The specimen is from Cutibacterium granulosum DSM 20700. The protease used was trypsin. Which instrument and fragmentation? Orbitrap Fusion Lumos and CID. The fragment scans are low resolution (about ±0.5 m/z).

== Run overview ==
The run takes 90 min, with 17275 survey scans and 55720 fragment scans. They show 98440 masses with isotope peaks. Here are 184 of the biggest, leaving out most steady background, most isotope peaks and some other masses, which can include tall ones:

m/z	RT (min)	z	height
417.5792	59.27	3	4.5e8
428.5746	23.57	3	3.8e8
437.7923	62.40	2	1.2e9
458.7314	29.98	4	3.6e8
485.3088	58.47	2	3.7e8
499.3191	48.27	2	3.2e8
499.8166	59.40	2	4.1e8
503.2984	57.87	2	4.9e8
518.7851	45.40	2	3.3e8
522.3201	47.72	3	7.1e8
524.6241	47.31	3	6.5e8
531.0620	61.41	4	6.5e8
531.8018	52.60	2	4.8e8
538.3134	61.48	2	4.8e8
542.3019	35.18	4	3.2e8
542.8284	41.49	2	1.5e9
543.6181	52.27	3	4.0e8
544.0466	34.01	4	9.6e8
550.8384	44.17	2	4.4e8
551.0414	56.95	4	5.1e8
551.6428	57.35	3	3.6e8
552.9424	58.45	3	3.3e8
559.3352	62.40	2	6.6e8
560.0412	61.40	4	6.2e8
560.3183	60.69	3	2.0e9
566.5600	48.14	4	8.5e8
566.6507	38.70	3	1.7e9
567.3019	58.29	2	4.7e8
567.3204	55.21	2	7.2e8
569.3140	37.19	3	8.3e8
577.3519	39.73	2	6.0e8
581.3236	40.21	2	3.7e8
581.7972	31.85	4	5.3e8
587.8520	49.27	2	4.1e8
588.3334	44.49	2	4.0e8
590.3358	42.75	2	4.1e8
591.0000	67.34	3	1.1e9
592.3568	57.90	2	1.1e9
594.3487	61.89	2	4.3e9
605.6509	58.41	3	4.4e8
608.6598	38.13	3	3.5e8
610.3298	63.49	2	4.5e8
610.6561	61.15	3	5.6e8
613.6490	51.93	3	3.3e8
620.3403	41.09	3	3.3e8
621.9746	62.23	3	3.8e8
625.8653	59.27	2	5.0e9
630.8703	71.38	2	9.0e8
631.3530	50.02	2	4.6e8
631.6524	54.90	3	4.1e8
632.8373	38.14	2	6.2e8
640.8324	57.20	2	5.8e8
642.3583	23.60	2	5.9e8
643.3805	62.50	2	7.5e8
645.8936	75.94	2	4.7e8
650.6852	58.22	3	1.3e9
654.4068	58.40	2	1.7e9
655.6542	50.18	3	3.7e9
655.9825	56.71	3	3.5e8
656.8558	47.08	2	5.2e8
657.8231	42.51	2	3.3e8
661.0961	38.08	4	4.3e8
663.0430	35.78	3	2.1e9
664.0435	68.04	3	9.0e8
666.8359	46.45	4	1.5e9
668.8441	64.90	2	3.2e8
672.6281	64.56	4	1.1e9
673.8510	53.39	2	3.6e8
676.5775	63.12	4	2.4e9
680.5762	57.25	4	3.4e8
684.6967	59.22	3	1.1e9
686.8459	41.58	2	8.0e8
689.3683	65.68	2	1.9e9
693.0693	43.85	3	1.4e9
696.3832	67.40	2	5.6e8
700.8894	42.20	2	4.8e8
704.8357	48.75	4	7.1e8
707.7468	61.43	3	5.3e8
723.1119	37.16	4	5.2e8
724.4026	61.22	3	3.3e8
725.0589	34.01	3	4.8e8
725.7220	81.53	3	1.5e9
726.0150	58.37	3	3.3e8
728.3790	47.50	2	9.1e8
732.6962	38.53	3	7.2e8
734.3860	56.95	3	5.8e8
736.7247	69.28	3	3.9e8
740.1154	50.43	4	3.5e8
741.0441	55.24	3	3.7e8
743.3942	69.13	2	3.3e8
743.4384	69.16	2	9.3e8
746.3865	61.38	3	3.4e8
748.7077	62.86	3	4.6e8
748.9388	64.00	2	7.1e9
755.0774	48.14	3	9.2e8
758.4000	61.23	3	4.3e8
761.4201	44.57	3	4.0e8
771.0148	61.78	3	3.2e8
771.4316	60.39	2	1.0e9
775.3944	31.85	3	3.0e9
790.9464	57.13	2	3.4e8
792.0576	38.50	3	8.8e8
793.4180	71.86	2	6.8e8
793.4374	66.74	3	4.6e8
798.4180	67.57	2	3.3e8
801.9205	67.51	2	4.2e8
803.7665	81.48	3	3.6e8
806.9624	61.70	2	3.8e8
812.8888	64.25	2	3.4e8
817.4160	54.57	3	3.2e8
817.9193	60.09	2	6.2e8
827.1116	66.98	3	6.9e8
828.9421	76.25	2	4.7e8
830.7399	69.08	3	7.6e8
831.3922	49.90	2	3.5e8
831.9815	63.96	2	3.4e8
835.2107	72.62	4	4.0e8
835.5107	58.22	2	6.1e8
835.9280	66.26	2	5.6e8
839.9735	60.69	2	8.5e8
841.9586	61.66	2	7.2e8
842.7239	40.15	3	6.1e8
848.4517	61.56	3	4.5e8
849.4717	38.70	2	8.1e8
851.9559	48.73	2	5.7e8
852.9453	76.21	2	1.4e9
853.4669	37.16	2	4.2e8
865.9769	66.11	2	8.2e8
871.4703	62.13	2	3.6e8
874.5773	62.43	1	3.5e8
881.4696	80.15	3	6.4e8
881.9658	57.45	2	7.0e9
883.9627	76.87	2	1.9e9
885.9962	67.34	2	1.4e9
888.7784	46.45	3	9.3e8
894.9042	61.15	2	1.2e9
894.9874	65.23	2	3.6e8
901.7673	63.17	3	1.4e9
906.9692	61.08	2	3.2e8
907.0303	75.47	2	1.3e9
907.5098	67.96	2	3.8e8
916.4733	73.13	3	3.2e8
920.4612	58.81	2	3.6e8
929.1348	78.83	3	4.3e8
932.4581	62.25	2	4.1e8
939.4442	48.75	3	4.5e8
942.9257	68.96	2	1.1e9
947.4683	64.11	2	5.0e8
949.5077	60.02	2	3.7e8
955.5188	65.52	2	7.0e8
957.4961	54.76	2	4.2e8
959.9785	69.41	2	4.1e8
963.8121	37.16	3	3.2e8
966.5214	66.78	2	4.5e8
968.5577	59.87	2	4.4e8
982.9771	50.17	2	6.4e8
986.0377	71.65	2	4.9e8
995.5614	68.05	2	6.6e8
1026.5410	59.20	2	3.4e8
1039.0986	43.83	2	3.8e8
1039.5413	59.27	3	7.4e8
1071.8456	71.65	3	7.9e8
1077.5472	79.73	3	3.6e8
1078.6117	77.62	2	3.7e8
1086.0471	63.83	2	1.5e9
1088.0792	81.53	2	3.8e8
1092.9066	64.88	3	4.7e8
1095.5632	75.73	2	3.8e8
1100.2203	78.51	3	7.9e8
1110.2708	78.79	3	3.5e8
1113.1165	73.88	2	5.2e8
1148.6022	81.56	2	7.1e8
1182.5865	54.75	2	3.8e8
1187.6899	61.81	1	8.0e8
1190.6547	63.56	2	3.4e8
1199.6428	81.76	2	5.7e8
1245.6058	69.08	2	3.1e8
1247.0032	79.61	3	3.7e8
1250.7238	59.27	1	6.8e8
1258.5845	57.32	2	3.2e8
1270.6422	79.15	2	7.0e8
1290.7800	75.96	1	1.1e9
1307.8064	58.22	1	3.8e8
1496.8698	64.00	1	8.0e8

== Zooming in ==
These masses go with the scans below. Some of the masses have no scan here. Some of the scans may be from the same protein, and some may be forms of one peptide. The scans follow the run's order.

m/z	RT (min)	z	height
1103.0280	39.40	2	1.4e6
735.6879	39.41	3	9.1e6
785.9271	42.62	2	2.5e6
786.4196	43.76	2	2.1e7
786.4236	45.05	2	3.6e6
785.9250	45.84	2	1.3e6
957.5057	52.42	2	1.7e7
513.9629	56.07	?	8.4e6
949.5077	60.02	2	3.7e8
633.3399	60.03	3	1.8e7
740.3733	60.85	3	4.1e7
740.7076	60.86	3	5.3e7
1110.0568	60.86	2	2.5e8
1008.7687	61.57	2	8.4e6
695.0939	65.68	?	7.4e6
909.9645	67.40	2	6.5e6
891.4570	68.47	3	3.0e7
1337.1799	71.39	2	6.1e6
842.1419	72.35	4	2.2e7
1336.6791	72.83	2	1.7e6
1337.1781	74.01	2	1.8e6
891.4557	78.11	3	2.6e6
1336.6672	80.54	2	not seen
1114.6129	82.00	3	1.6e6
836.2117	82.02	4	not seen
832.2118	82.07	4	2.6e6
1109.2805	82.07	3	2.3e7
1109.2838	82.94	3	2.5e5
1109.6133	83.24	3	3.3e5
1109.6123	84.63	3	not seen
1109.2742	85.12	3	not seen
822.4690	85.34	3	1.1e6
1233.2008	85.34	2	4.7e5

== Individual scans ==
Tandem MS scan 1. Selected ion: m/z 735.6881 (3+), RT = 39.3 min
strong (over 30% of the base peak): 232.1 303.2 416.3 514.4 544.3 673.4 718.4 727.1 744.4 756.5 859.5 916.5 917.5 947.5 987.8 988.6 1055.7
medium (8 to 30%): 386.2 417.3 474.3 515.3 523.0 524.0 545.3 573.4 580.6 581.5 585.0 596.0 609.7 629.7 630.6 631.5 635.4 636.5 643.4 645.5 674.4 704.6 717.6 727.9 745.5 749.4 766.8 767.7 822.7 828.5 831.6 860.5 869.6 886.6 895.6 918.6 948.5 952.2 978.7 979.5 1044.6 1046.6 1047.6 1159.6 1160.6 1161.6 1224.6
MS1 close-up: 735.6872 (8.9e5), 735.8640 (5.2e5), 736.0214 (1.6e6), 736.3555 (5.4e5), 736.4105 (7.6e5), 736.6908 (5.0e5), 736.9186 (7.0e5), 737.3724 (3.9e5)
Peaks accounted for: 232.1 y2; 303.2 y3; 416.3 y4; 474.3 b8²⁺; 523.0 y11²⁺; 544.3 y5; 545.3 y5+i; 573.4 b5; 580.6 y12²⁺; 581.5 b10²⁺; 645.5 b12²⁺; 673.4 y6; 674.4 y6+i; 744.4 y7; 745.5 y7+i; 766.8 b15²⁺; 822.7 b16-H2O²⁺; 831.6 b16²⁺; 859.5 y8; 860.5 y8+i; 886.6 b17-H2O²⁺; 895.6 b17²⁺; 916.5 y9; 917.5 y9+i; 947.5 b8; 948.5 b8+i; 952.2 b18²⁺; 978.7 b19-H2O²⁺; 987.8 b19²⁺; 1044.6 y11 or y20-H2O²⁺; 1046.6 b9; 1047.6 b9+i; 1159.6 y12; 1160.6 y12+i; 1161.6 b10
Candidate sequences:
  VTKDEC(cam)TIVDGAGDAEQIAGR | 0.99

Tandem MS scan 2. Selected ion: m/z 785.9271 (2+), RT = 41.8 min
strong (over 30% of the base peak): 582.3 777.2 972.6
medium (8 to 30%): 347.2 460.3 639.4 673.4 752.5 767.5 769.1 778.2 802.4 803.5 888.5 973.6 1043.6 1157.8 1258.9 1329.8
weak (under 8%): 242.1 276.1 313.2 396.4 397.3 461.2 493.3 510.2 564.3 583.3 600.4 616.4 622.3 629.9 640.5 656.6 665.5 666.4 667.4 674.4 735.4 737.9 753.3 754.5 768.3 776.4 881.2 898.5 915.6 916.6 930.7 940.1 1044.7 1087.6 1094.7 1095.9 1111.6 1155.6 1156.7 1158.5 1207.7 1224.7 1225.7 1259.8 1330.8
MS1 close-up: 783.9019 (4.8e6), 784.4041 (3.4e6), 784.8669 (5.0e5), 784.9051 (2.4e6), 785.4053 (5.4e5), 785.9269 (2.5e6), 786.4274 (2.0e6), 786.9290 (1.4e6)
Peaks accounted for: 242.1 b2; 276.1 y2; 313.2 b3; 347.2 y3; 396.4 b4-H2O; 397.3 b4-NH3; 460.3 y4; 461.2 y4+i; 582.3 b6-NH3; 583.3 b6-NH3+i; 616.4 y6; 629.9 y13²⁺; 639.4 b7-NH3; 665.5 y14²⁺; 673.4 y7; 674.4 y7+i; 752.5 b8-NH3; 753.3 b8-NH3+i; 777.2 precursor-H2O²⁺; 802.4 y8; 803.5 y8+i; 915.6 y9; 916.6 y9+i; 972.6 y10; 973.6 y10+i; 1043.6 y11; 1044.7 y11+i; 1111.6 b12; 1157.8 y12; 1207.7 b13-NH3; 1224.7 b13; 1225.7 b13+i; 1258.9 y13; 1259.8 y13+i; 1329.8 y14; 1330.8 y14+i
Candidate sequences:
  QIATNAGLEGGVIAEK | 0.99

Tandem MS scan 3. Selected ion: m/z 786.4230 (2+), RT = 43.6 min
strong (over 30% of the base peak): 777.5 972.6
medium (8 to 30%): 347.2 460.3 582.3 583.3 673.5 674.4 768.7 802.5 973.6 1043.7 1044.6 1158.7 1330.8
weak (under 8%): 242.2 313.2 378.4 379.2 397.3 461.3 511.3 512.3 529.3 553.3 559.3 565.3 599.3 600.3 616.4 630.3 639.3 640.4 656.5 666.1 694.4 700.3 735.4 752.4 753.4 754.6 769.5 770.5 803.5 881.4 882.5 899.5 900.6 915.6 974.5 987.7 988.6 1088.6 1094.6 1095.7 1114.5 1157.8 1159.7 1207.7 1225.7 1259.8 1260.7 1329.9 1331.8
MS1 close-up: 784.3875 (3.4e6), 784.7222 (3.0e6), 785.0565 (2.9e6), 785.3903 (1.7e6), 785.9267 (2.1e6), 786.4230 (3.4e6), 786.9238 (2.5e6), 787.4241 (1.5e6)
Relative to scan 2, the neutral mass is about 0.99 Da heavier. Recurring here: scan 2's y3, y4, y6, y7, y8, y9, y10 and y11.
Peaks accounted for: 242.2 b2; 313.2 b3; 347.2 y3; 397.3 b4-NH3; 460.3 y4; 461.3 y4+i; 511.3 b5-H2O; 529.3 b5; 559.3 y5; 582.3 b6-H2O; 599.3 y6-NH3; 600.3 b6; 616.4 y6; 639.3 b7-H2O; 640.4 b7-NH3; 656.5 y7-NH3; 666.1 y14²⁺; 673.5 y7; 674.4 y7+i; 752.4 b8-H2O; 753.4 b8-NH3; 770.5 b8; 777.5 precursor-H2O²⁺; 802.5 y8; 803.5 y8+i; 881.4 b9-H2O; 882.5 b9-NH3; 899.5 b9; 915.6 y9; 972.6 y10; 973.6 y10+i; 1043.7 y11; 1044.6 y11+i; 1094.6 b12-H2O; 1158.7 y12; 1159.7 y12+i; 1207.7 b13-H2O; 1225.7 b13; 1259.8 y13; 1260.7 y13+i; 1330.8 y14; 1331.8 y14+i
Candidate sequences:
  QIATN(deam)AGLEGGVIAEK | 0.98

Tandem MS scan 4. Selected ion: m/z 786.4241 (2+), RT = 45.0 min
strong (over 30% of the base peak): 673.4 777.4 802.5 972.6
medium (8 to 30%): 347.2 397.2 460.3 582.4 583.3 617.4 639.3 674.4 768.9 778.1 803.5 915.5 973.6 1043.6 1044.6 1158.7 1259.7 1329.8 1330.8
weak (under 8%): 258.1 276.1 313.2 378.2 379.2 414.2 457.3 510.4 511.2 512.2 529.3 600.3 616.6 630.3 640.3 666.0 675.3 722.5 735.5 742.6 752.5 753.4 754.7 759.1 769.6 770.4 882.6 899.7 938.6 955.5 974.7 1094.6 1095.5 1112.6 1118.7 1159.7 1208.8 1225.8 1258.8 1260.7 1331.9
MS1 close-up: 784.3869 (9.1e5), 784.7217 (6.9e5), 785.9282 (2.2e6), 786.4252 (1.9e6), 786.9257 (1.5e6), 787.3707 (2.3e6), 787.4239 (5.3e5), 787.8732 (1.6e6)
Same precursor as scan 3. Shared peaks include that scan's y8, y9, y10, y11, y12, y13, y14 and y14²⁺.
Peaks accounted for: 258.1 y2-H2O; 276.1 y2; 313.2 b3; 347.2 y3; 397.2 b4-NH3; 414.2 b4; 460.3 y4; 512.2 b5-NH3; 529.3 b5; 582.4 b6-H2O; 600.3 b6; 616.6 y6; 639.3 b7-H2O; 666.0 y14²⁺; 673.4 y7; 674.4 y7+i; 722.5 y15²⁺; 742.6 a8; 752.5 b8-H2O; 770.4 b8; 777.4 precursor-H2O²⁺; 802.5 y8; 803.5 y8+i; 882.6 b9-NH3; 915.5 y9; 938.6 b10-H2O; 955.5 y10-NH3; 972.6 y10; 973.6 y10+i; 1043.6 y11; 1044.6 y11+i; 1094.6 b12-H2O; 1112.6 b12; 1158.7 y12; 1159.7 y12+i; 1208.8 b13-NH3; 1225.8 b13; 1259.7 y13; 1260.7 y13+i; 1330.8 y14; 1331.9 y14+i
Candidate sequences:
  QIATN(deam)AGLEGGVIAEK | 0.90

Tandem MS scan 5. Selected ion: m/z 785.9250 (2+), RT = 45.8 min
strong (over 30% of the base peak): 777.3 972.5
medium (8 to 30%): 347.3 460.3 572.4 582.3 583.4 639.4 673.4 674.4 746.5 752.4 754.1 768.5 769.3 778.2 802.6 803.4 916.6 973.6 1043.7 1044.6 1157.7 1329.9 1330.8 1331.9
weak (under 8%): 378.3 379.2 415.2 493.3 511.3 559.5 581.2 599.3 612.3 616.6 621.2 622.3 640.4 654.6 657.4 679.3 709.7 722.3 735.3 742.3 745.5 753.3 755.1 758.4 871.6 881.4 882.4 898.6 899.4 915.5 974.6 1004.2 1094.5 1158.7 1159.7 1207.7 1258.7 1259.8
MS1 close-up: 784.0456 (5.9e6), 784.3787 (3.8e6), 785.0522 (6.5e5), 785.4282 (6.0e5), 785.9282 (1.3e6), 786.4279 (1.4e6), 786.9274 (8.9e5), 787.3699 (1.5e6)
The same precursor as scan 2, but 4 min later. The peaks in common include scan 2's y7, y8, y9, y10, y11, y12, y13 and y14.
Peaks accounted for: 347.3 y3; 460.3 y4; 511.3 b5-NH3; 559.5 y5; 582.3 b6-NH3; 583.4 b6-NH3+i; 616.6 y6; 639.4 b7-NH3; 673.4 y7; 674.4 y7+i; 752.4 b8-NH3; 753.3 b8-NH3+i; 777.3 precursor-H2O²⁺; 802.6 y8; 803.4 y8+i; 881.4 b9-NH3; 915.5 y9; 972.5 y10; 973.6 y10+i; 1043.7 y11; 1044.6 y11+i; 1094.5 b12-NH3; 1157.7 y12; 1158.7 y12+i; 1207.7 b13-NH3; 1258.7 y13; 1259.8 y13+i; 1329.9 y14; 1330.8 y14+i
Candidate sequences:
  QIATNAGLEGGVIAEK | 0.99

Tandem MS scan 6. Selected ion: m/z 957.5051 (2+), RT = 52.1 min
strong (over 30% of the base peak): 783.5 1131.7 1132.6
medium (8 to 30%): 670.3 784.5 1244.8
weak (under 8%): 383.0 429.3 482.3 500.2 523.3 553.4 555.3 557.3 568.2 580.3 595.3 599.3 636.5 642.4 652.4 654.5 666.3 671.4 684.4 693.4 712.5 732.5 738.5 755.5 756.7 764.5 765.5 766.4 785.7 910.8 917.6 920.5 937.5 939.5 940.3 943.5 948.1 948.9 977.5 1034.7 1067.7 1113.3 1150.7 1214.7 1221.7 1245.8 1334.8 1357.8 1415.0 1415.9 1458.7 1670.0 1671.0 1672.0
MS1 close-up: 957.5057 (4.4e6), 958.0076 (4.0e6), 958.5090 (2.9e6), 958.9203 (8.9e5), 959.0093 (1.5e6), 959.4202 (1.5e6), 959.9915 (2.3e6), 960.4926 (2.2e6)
Peaks accounted for: 580.3 y5; 642.4 a7; 652.4 b7-H2O; 670.3 b7; 671.4 b7+i; 693.4 y6; 755.5 a8; 764.5 y7; 765.5 b8-H2O; 783.5 b8; 784.5 b8+i; 1034.7 y11; 1131.7 y12; 1132.6 y12+i; 1221.7 b14; 1244.8 y13; 1245.8 y13+i; 1334.8 b15
Candidate sequences:
  AAVEEGIIPGGGVALM(ox)QASK | 0.99

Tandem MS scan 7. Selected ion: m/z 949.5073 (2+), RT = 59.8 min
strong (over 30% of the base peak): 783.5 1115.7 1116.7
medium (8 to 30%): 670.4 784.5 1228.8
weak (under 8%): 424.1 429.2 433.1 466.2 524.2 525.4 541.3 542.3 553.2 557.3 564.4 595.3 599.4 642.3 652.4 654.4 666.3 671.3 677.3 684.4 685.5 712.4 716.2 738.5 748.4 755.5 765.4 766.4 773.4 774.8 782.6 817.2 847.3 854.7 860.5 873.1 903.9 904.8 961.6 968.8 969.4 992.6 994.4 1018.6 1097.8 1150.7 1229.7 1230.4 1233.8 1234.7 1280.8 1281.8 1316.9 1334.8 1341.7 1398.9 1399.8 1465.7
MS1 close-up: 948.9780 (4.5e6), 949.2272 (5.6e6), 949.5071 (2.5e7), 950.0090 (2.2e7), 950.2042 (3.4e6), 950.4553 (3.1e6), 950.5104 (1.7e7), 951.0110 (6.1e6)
Relative to scan 6, the neutral mass is about 16.00 Da lighter. The peaks in common include that scan's b7 and b8. Moved by the same mass: that scan's y5 to 564.4, y6 to 677.3, y12 to 1115.7, y13 to 1228.8.
Peaks accounted for: 557.3 b6; 564.4 y5; 642.3 a7; 652.4 b7-H2O; 670.4 b7; 671.3 b7+i; 677.3 y6; 755.5 a8; 765.4 b8-H2O; 766.4 b8-H2O+i; 783.5 b8; 784.5 b8+i; 1115.7 y12; 1116.7 y12+i; 1228.8 y13; 1229.7 y13+i; 1398.9 y15; 1399.8 y15+i
Candidate sequences:
  AAVEEGIIPGGGVALMQASK | 0.99

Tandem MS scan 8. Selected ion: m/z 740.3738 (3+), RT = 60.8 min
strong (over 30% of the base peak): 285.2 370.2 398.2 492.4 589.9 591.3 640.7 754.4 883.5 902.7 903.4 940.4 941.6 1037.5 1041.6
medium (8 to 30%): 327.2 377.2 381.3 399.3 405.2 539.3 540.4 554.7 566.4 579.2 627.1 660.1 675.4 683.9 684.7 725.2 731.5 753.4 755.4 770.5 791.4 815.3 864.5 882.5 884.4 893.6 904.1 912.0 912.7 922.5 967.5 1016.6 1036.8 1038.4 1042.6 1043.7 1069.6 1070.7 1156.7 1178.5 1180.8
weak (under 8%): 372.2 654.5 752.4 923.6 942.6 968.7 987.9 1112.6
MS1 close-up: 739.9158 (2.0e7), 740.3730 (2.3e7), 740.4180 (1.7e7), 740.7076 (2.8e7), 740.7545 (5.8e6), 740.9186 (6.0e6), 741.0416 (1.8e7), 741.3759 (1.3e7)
Peaks accounted for: 285.2 b3; 377.2 y3; 398.2 b4; 399.3 b4+i; 492.4 y4; 566.4 b6; 589.9 b13²⁺; 591.3 y5; 640.7 b14²⁺; 660.1 b15-H2O²⁺; 752.4 b8; 754.4 y6; 755.4 y6+i; 791.4 b9-H2O; 864.5 b18²⁺; 883.5 y7; 884.4 y7+i; 922.5 b10 or y8-H2O; 940.4 y8; 941.6 y8+i; 987.9 b20²⁺; 1037.5 b21²⁺; 1041.6 y9; 1042.6 y9+i; 1112.6 y10; 1178.5 b13
Candidate sequences:
  VANLPAGEGLNAATGEYVDMVK | 0.99

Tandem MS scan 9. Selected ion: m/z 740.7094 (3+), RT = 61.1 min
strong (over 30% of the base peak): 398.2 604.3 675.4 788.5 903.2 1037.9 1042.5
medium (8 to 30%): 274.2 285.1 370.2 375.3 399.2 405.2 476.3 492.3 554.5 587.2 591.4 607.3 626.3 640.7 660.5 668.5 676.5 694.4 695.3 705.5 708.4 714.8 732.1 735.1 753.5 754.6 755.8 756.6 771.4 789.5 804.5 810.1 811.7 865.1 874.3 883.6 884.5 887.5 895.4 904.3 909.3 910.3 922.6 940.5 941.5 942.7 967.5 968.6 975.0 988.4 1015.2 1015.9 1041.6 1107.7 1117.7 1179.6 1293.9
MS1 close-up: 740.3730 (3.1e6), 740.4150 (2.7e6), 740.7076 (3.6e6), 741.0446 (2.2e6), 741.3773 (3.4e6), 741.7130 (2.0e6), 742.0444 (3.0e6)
Peaks accounted for: 285.1 b3; 398.2 b4; 399.2 b4+i; 492.3 y4; 554.5 b12²⁺; 591.4 y5; 640.7 b14²⁺ or y12-H2O²⁺; 754.6 y6; 883.6 y7; 940.5 y8; 1041.6 y9; 1107.7 b12
Candidate sequences:
  VANLPAGEGLNAATGEYVDMVK via the M+1 peak | 0.80
  VAN(deam)LPAGEGLNAATGEYVDMVK | 0.10
  VANLPAGEGLN(deam)AATGEYVDMVK | 0.05
A deamidated peptide is hard to tell from a heavier isotope of the unmodified one.

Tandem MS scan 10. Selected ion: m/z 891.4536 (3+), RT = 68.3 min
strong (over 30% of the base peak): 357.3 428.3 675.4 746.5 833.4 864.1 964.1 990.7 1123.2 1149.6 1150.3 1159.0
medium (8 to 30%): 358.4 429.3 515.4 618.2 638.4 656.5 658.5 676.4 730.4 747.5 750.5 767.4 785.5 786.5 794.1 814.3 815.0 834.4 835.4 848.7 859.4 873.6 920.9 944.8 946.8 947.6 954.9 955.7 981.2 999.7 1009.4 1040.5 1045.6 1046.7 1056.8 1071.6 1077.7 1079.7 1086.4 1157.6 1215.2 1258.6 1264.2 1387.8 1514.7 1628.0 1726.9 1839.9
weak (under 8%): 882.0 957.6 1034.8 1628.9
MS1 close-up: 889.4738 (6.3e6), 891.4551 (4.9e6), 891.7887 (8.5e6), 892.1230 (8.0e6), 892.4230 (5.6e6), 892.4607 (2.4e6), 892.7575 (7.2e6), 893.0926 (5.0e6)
Peaks accounted for: 357.3 y3 or b4; 428.3 y4; 429.3 y4+i; 515.4 y5; 638.4 b7-H2O; 656.5 b7; 658.5 b14²⁺; 675.4 y6; 676.4 y6+i; 746.5 y7; 747.5 y7+i; 767.4 b8-H2O; 785.5 b8; 786.5 b8+i; 794.1 y16²⁺; 833.4 y8; 834.4 y8+i; 864.1 b18²⁺; 920.9 b19²⁺; 944.8 y19²⁺; 957.6 b10; 964.1 b20²⁺; 990.7 b21-H2O²⁺; 999.7 b21²⁺; 1009.4 y20²⁺; 1045.6 y10; 1046.7 y10+i; 1056.8 y21-H2O²⁺; 1079.7 b22²⁺; 1123.2 b23²⁺; 1149.6 b24-H2O²⁺ or y23-H2O²⁺; 1157.6 b12; 1159.0 y23²⁺ or b24²⁺; 1215.2 y24²⁺; 1258.6 b13; 1514.7 b16; 1726.9 b18; 1839.9 b19
Candidate sequences:
  AATIEGLEGDEATGAQIVLSAC(cam)SAPLK | 0.99

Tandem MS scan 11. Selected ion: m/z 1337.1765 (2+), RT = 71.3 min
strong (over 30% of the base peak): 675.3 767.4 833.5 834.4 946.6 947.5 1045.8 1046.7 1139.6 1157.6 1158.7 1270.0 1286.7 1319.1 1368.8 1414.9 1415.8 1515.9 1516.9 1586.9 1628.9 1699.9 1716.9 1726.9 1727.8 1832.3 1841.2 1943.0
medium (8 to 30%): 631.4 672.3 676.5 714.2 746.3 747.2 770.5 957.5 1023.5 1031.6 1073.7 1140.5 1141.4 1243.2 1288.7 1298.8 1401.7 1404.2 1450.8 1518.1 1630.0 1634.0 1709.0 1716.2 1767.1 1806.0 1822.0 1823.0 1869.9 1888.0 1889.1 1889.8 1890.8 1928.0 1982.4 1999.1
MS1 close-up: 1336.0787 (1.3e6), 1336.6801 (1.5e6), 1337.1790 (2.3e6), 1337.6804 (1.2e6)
Peaks accounted for: 675.3 y6; 833.5 y8; 834.4 y8+i; 946.6 y9; 947.5 y9+i; 957.5 b10; 1045.8 y10; 1139.6 b12-H2O; 1140.5 b12-H2O+i; 1157.6 b12; 1158.7 y11; 1286.7 y12; 1414.9 y14; 1515.9 y15; 1516.9 y15+i; 1586.9 y16; 1709.0 b18-H2O; 1716.2 y17; 1726.9 b18; 1727.8 b18+i; 1822.0 b19-H2O; 1888.0 y19; 1889.1 y19+i; 1999.1 y20-H2O
Candidate sequences:
  AATIEGLEGDEATGAQIVLSAC(cam)SAPLK via the M+1 peak | 0.85
  something unlisted | 0.15

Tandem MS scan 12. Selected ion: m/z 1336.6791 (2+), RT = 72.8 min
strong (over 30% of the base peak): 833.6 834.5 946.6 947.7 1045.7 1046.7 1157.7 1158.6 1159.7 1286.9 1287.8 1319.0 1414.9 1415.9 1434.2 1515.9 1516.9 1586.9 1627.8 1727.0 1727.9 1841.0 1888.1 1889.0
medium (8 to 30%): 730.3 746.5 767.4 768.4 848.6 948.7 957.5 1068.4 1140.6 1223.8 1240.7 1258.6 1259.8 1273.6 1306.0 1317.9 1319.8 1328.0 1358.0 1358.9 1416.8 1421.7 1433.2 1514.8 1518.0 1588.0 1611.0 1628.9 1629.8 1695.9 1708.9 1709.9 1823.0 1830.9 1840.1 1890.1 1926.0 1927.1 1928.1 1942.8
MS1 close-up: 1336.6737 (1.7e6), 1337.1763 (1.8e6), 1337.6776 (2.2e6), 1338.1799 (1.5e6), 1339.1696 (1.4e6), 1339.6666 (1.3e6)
Same neutral mass as scan 10, in a different charge state, but 5 min later. Shared peaks include that scan's b12, b13, b16, b18, b19, y7, y8 and y10.
Peaks accounted for: 746.5 y7; 767.4 b8-H2O; 833.6 y8; 834.5 y8+i; 946.6 y9; 947.7 y9+i; 957.5 b10; 1045.7 y10; 1046.7 y10+i; 1157.7 b12; 1158.6 y11 or y23²⁺; 1240.7 b13-H2O; 1258.6 b13; 1286.9 y12; 1287.8 y12+i; 1328.0 precursor-H2O²⁺; 1358.0 y13; 1414.9 y14; 1415.9 y14+i; 1514.8 b16; 1515.9 y15; 1586.9 y16; 1588.0 y16+i; 1611.0 b17-NH3; 1627.8 b17; 1628.9 b17+i; 1708.9 b18-H2O; 1727.0 b18; 1727.9 b18+i; 1823.0 b19-NH3; 1830.9 y18; 1840.1 b19; 1888.1 y19; 1889.0 y19+i; 1927.1 b20; 1928.1 b20+i
Candidate sequences:
  AATIEGLEGDEATGAQIVLSAC(cam)SAPLK | 0.99

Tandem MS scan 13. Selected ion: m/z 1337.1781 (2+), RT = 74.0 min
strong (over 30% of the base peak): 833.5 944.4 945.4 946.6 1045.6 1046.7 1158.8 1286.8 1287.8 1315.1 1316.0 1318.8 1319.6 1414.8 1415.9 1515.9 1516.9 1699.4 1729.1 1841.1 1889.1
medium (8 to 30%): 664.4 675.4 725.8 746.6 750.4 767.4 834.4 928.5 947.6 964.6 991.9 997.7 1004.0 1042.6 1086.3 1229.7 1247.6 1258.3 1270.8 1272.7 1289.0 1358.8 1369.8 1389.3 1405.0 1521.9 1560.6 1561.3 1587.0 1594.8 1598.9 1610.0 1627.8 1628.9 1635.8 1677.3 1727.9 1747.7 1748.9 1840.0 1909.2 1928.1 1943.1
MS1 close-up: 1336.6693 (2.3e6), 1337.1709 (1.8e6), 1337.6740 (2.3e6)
Peaks accounted for: 675.4 y6; 767.4 b8-H2O; 833.5 y8; 834.4 y8+i; 928.5 y9-H2O; 946.6 y9; 947.6 y9+i; 1045.6 y10; 1046.7 y10+i; 1158.8 y11 or y23²⁺; 1286.8 y12; 1287.8 y12+i; 1414.8 y14; 1415.9 y14+i; 1515.9 y15; 1516.9 y15+i; 1587.0 y16; 1627.8 b17; 1628.9 b17+i; 1840.0 b19
Candidate sequences:
  AATIEGLEGDEATGAQIVLSAC(cam)SAPLK via the M+1 peak | 0.75
  AATIEGLEGDEATGAQ(deam)IVLSAC(cam)SAPLK | 0.10
A deamidated peptide is hard to tell from a heavier isotope of the unmodified one.

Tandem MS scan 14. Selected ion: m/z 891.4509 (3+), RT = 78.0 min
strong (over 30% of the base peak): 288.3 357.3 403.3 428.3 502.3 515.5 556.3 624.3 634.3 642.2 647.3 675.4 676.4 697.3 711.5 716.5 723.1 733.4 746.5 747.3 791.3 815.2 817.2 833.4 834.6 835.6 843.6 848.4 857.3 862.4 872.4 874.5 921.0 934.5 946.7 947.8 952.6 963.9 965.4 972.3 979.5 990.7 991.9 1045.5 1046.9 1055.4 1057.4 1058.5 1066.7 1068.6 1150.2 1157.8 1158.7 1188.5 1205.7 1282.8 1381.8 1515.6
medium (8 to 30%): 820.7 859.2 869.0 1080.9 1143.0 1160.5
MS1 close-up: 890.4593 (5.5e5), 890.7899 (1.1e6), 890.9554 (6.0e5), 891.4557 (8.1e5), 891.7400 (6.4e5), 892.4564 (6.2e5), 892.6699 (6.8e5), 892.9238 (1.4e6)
The same precursor as scan 10, but 10 min later. Shared peaks include that scan's y4, y5, y6, y7, y8 and y10.
Peaks accounted for: 357.3 y3 or b4; 428.3 y4; 515.5 y5; 675.4 y6; 746.5 y7; 747.3 y7+i; 833.4 y8; 834.6 y8+i; 946.7 y9; 947.8 y9+i; 990.7 b21-H2O²⁺; 1045.5 y10; 1068.6 b11-H2O
Candidate sequences:
  AATIEGLEGDEATGAQIVLSAC(cam)SAPLK | 0.90

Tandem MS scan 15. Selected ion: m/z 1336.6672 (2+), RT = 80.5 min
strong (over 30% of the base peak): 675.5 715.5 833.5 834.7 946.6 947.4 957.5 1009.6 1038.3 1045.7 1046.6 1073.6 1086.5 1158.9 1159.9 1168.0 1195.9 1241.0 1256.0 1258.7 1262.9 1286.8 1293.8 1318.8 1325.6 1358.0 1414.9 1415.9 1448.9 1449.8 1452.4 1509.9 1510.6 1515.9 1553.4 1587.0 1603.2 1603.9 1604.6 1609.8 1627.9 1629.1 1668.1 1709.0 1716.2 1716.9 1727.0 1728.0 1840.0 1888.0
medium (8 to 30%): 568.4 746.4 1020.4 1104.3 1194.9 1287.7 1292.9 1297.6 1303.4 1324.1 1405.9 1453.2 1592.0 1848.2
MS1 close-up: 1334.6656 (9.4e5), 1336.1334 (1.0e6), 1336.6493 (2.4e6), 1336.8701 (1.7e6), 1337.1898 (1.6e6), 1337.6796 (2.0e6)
Same neutral mass as scan 14, at another charge, but 3 min later. Recurring here: that scan's y6, y7, y8, y9 and y10.
Peaks accounted for: 675.5 y6; 746.4 y7; 833.5 y8; 946.6 y9; 947.4 y9+i; 957.5 b10; 1045.7 y10; 1046.6 y10+i; 1086.5 b11; 1158.9 y11 or y23²⁺; 1258.7 b13; 1286.8 y12; 1287.7 y12+i; 1297.6 b14-H2O; 1358.0 y13; 1414.9 y14; 1415.9 y14+i; 1515.9 y15; 1587.0 y16; 1609.8 b17-H2O; 1627.9 b17; 1709.0 b18-H2O; 1716.2 y17; 1727.0 b18; 1728.0 b18+i; 1840.0 b19; 1888.0 y19
Candidate sequences:
  AATIEGLEGDEATGAQIVLSAC(cam)SAPLK | 0.90

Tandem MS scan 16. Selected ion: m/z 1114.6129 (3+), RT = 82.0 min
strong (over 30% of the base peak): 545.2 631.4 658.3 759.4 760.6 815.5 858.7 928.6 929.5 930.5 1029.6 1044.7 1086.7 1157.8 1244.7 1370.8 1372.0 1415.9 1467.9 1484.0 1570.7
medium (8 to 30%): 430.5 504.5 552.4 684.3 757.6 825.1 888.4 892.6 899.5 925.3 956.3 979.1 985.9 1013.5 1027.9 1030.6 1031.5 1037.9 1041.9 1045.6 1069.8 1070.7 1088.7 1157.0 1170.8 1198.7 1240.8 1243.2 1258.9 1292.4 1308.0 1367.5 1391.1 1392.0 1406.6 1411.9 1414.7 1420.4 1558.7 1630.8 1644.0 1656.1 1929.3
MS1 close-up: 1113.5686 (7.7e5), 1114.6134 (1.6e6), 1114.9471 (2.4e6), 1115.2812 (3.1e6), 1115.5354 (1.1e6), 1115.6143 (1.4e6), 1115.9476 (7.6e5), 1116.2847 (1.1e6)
Peaks accounted for: 430.5 y4; 545.2 y5; 631.4 b6; 658.3 y6; 684.3 b7-H2O; 757.6 y15²⁺; 759.4 y7; 760.6 y7+i; 815.5 b8; 858.7 y8; 928.6 b9; 1029.6 b10; 1030.6 b10+i; 1044.7 y10; 1045.6 y10+i; 1086.7 b11; 1157.0 y23²⁺; 1157.8 y11; 1244.7 y12; 1292.4 b26²⁺; 1370.8 b14; 1414.7 y14; 1484.0 b15
Candidate sequences:
  AM(ox)LADIAILTGGQVISEEVGLSLDAVTLDLLGK | 0.99

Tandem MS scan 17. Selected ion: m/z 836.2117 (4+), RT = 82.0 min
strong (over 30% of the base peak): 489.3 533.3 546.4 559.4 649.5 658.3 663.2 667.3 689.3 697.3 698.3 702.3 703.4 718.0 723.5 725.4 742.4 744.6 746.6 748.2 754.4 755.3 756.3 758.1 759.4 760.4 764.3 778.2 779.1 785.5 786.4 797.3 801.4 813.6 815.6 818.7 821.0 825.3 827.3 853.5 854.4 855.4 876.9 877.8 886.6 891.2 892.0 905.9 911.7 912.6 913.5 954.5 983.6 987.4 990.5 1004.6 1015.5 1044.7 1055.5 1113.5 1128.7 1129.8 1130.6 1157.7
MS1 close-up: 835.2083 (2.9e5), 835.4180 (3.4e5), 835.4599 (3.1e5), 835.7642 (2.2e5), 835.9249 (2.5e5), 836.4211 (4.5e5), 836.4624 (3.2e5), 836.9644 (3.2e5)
Same neutral mass as scan 16, at another charge and at about the same time. The peaks in common include that scan's b8, y6, y7, y10 and y11.
Peaks accounted for: 658.3 y6; 702.3 b7; 759.4 y7; 815.6 b8; 886.6 y17²⁺; 1044.7 y10; 1128.7 y22²⁺; 1157.7 y11
Candidate sequences:
  AM(ox)LADIAILTGGQVISEEVGLSLDAVTLDLLGK | 0.90

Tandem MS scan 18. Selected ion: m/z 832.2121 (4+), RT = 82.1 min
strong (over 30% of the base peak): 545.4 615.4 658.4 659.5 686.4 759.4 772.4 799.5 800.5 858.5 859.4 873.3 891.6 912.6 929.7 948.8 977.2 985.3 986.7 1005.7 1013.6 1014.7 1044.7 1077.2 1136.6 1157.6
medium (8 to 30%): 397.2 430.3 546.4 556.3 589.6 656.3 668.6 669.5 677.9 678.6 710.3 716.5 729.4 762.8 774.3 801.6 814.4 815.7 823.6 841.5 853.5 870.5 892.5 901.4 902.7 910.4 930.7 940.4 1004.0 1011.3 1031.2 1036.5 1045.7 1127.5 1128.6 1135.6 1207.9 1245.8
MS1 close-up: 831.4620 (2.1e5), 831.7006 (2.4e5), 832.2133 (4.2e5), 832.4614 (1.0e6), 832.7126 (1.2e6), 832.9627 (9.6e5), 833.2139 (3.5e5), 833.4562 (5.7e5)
Compared with scan 16, the neutral mass is about 16.00 Da lighter. The peaks in common include scan 16's y4, y5, y6, y7, y8 and y10. Shifted by that mass: scan 16's b6 to 615.4, b8 to 799.5, b9 to 912.6, b10 to 1013.6.
Peaks accounted for: 430.3 y4; 545.4 y5; 546.4 y5+i; 615.4 b6; 658.4 y6; 686.4 b7; 759.4 y7; 799.5 b8; 800.5 b8+i; 841.5 y8-NH3; 858.5 y8; 912.6 b9; 929.7 y9; 930.7 y9+i; 985.3 b20²⁺; 986.7 y19²⁺; 1013.6 b10; 1014.7 b10+i; 1036.5 y20²⁺; 1044.7 y10; 1045.7 y10+i; 1127.5 b12; 1157.6 y11 or y23²⁺; 1207.9 y24²⁺
Candidate sequences:
  AMLADIAILTGGQVISEEVGLSLDAVTLDLLGK | 0.99

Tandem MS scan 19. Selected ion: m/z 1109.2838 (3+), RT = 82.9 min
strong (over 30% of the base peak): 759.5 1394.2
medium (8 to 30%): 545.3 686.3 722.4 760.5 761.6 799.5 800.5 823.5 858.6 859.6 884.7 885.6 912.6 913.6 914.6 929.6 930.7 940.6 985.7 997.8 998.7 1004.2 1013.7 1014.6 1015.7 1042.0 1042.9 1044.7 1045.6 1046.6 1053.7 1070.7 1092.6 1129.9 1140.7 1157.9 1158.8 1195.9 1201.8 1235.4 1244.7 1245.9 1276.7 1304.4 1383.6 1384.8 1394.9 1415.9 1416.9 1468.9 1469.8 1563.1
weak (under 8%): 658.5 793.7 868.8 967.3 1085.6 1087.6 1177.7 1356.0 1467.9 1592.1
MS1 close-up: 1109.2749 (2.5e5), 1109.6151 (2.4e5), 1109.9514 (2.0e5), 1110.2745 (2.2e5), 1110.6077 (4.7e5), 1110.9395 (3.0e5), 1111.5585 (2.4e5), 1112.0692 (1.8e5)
The same neutral mass as scan 18, at another charge. Recurring here: scan 18's b9, b10, y5, y6, y7, y8, y9 and y10.
Peaks accounted for: 545.3 y5; 658.5 y6; 686.3 b7; 759.5 y7; 760.5 y7+i; 799.5 b8; 858.6 y8; 859.6 y8+i; 912.6 b9; 913.6 b9+i; 929.6 y9; 930.7 y9+i; 1013.7 b10; 1044.7 y10; 1070.7 b11; 1140.7 y11-NH3; 1244.7 y12; 1467.9 b15; 1468.9 b15+i
Candidate sequences:
  AMLADIAILTGGQVISEEVGLSLDAVTLDLLGK | 0.99

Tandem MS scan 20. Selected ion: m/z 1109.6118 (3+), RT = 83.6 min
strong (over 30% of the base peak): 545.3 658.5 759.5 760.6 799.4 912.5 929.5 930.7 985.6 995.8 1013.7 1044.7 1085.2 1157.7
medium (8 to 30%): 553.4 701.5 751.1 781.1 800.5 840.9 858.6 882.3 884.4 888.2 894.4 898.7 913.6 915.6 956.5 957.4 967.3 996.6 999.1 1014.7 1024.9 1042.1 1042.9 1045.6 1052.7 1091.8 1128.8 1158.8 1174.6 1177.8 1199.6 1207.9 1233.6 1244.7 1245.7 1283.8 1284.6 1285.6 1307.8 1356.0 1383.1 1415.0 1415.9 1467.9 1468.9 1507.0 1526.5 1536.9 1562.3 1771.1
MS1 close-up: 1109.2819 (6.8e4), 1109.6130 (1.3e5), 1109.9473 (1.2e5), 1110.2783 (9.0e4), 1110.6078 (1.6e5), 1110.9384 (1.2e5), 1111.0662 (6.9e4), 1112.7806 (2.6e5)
Peaks accounted for: 545.3 y5; 658.5 y6; 759.5 y7; 760.6 y7+i; 799.4 b8; 800.5 b8+i; 858.6 y8; 898.7 b18-H2O²⁺; 912.5 b9; 913.6 b9+i; 929.5 y9; 985.6 b20²⁺; 1013.7 b10; 1014.7 b10+i; 1042.1 b21²⁺; 1044.7 y10; 1045.6 y10+i; 1052.7 b11-H2O; 1157.7 y11; 1158.8 y11+i; 1244.7 y12; 1245.7 y12+i; 1415.0 y14; 1468.9 b15; 1562.3 b31²⁺
Candidate sequences:
  AMLADIAILTGGQ(deam)VISEEVGLSLDAVTLDLLGK | 0.45
  AMLADIAILTGGQVISEEVGLSLDAVTLDLLGK via the M+1 peak | 0.20
  something unlisted | 0.35
A deamidated peptide is hard to tell from a heavier isotope of the unmodified one.

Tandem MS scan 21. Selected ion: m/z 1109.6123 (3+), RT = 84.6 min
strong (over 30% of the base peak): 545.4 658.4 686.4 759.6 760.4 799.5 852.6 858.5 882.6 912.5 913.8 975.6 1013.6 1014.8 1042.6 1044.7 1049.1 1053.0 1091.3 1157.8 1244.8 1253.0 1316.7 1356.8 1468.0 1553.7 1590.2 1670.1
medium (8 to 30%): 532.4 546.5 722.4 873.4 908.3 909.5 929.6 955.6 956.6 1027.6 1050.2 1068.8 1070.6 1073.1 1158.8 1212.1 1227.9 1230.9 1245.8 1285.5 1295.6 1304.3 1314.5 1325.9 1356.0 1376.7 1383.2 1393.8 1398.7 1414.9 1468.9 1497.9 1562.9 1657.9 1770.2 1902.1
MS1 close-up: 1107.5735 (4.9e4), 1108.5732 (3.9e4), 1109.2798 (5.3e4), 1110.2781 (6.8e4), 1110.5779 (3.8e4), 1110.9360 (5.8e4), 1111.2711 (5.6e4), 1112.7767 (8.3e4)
Peaks accounted for: 545.4 y5; 546.5 y5+i; 658.4 y6; 686.4 b7; 759.6 y7; 760.4 y7+i; 799.5 b8; 858.5 y8; 912.5 b9; 929.6 y9; 1013.6 b10; 1014.8 b10+i; 1044.7 y10; 1070.6 b11; 1157.8 y11; 1158.8 y11+i; 1244.8 y12; 1245.8 y12+i; 1325.9 b27-H2O²⁺; 1414.9 y14
Candidate sequences:
  AMLADIAILTGGQVISEEVGLSLDAVTLDLLGK via the M+1 peak | 0.85
  something unlisted | 0.15

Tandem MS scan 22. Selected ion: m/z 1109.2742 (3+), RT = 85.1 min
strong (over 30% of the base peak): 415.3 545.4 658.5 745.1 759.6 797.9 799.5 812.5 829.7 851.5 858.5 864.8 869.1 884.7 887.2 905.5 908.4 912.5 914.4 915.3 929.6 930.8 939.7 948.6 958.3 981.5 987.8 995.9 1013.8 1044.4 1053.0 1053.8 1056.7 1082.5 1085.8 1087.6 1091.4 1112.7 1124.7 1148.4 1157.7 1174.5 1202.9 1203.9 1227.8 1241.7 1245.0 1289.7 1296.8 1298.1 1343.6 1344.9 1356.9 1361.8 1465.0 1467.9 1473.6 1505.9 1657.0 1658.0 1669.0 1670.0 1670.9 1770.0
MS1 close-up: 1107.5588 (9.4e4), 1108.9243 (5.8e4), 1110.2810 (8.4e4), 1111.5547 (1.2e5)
Same neutral mass as scan 18, in a different charge state, but 3 min later. Recurring here: scan 18's b9, b10, y5, y6, y7, y8, y9 and y10.
Peaks accounted for: 545.4 y5; 658.5 y6; 759.6 y7; 799.5 b8; 858.5 y8; 912.5 b9; 929.6 y9; 1013.8 b10; 1044.4 y10; 1157.7 y11; 1245.0 y12; 1467.9 b15
Candidate sequences:
  AMLADIAILTGGQVISEEVGLSLDAVTLDLLGK | 0.90

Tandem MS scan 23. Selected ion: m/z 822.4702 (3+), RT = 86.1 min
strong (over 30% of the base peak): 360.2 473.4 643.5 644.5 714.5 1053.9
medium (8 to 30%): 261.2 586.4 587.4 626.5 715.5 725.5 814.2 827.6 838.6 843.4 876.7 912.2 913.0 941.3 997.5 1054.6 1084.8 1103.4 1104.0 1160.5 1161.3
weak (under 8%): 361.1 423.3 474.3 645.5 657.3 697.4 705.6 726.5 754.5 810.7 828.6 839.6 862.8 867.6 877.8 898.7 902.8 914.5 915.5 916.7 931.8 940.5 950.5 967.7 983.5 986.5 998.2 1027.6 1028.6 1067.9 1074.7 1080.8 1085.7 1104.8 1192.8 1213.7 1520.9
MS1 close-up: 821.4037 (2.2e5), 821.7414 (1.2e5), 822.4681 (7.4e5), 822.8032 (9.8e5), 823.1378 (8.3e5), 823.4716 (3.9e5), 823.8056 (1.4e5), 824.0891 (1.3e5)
Peaks accounted for: 261.2 y2; 360.2 y3; 361.1 y3+i; 473.4 y4; 474.3 y4+i; 586.4 y5; 587.4 y5+i; 626.5 b6; 643.5 y6; 644.5 y6+i; 705.6 y14-H2O²⁺; 714.5 y7; 715.5 y7+i; 725.5 b7; 726.5 b7+i; 827.6 y8; 828.6 y8+i; 838.6 b8; 867.6 b17-H2O²⁺; 876.7 b17²⁺; 898.7 y9; 912.2 b18²⁺; 940.5 b19²⁺; 997.5 b20²⁺; 1027.6 y10; 1053.9 b21²⁺; 1084.8 y11; 1085.7 y11+i; 1103.4 b22²⁺; 1160.5 b23²⁺; 1213.7 y12
Candidate sequences:
  SSKPLLVIAEDVEGEALAGLIVNK | 0.99

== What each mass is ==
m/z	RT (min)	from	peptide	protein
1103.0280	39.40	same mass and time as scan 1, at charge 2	VTKDEC(cam)TIVDGAGDAEQIAGR	groEL
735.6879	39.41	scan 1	VTKDEC(cam)TIVDGAGDAEQIAGR	groEL
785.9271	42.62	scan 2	QIATNAGLEGGVIAEK	groEL
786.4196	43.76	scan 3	QIATN(deam)AGLEGGVIAEK	groEL
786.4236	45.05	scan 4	QIATN(deam)AGLEGGVIAEK	groEL
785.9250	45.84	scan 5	QIATNAGLEGGVIAEK	groEL
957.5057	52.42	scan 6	AAVEEGIIPGGGVALM(ox)QASK	groEL
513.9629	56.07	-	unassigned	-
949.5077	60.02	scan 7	AAVEEGIIPGGGVALMQASK	groEL
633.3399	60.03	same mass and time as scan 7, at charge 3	AAVEEGIIPGGGVALMQASK	groEL
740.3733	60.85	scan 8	VANLPAGEGLNAATGEYVDMVK	groEL
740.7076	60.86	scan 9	VANLPAGEGLNAATGEYVDMVK via the M+1 peak (uncertain)	groEL
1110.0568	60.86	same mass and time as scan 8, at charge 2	VANLPAGEGLNAATGEYVDMVK	groEL
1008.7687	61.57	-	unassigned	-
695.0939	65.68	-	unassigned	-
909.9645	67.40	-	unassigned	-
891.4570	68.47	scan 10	AATIEGLEGDEATGAQIVLSAC(cam)SAPLK	groEL
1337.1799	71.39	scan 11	AATIEGLEGDEATGAQIVLSAC(cam)SAPLK via the M+1 peak	groEL
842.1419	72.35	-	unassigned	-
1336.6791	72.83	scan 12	AATIEGLEGDEATGAQIVLSAC(cam)SAPLK	groEL
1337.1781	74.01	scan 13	AATIEGLEGDEATGAQIVLSAC(cam)SAPLK via the M+1 peak (uncertain)	groEL
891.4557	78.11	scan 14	AATIEGLEGDEATGAQIVLSAC(cam)SAPLK	groEL
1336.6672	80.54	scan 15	AATIEGLEGDEATGAQIVLSAC(cam)SAPLK	groEL
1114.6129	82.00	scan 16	AM(ox)LADIAILTGGQVISEEVGLSLDAVTLDLLGK	groEL
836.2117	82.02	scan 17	AM(ox)LADIAILTGGQVISEEVGLSLDAVTLDLLGK	groEL
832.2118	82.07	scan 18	AMLADIAILTGGQVISEEVGLSLDAVTLDLLGK	groEL
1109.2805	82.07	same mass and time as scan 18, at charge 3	AMLADIAILTGGQVISEEVGLSLDAVTLDLLGK	groEL
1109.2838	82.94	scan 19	AMLADIAILTGGQVISEEVGLSLDAVTLDLLGK	groEL
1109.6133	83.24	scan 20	AMLADIAILTGGQ(deam)VISEEVGLSLDAVTLDLLGK (only a guess)	groEL, if the peptide is right
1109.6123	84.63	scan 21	AMLADIAILTGGQVISEEVGLSLDAVTLDLLGK via the M+1 peak	groEL
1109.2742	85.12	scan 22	AMLADIAILTGGQVISEEVGLSLDAVTLDLLGK	groEL
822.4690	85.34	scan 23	SSKPLLVIAEDVEGEALAGLIVNK	groEL
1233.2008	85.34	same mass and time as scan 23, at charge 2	SSKPLLVIAEDVEGEALAGLIVNK	groEL

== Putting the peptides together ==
- Scans 1, 2, 3, 4, 5, 6, 7, 8, 9, 10, 11, 12, 13, 14, 15, 16, 17, 18, 19, 21, 22 and 23: 7 peptides of Chaperonin GroEL (groEL, A0A9X5LSW1). These scans cover residues 241-264, 285-317, 323-343 and 403-487 of its 544 residues. Scan 20 may belong here too.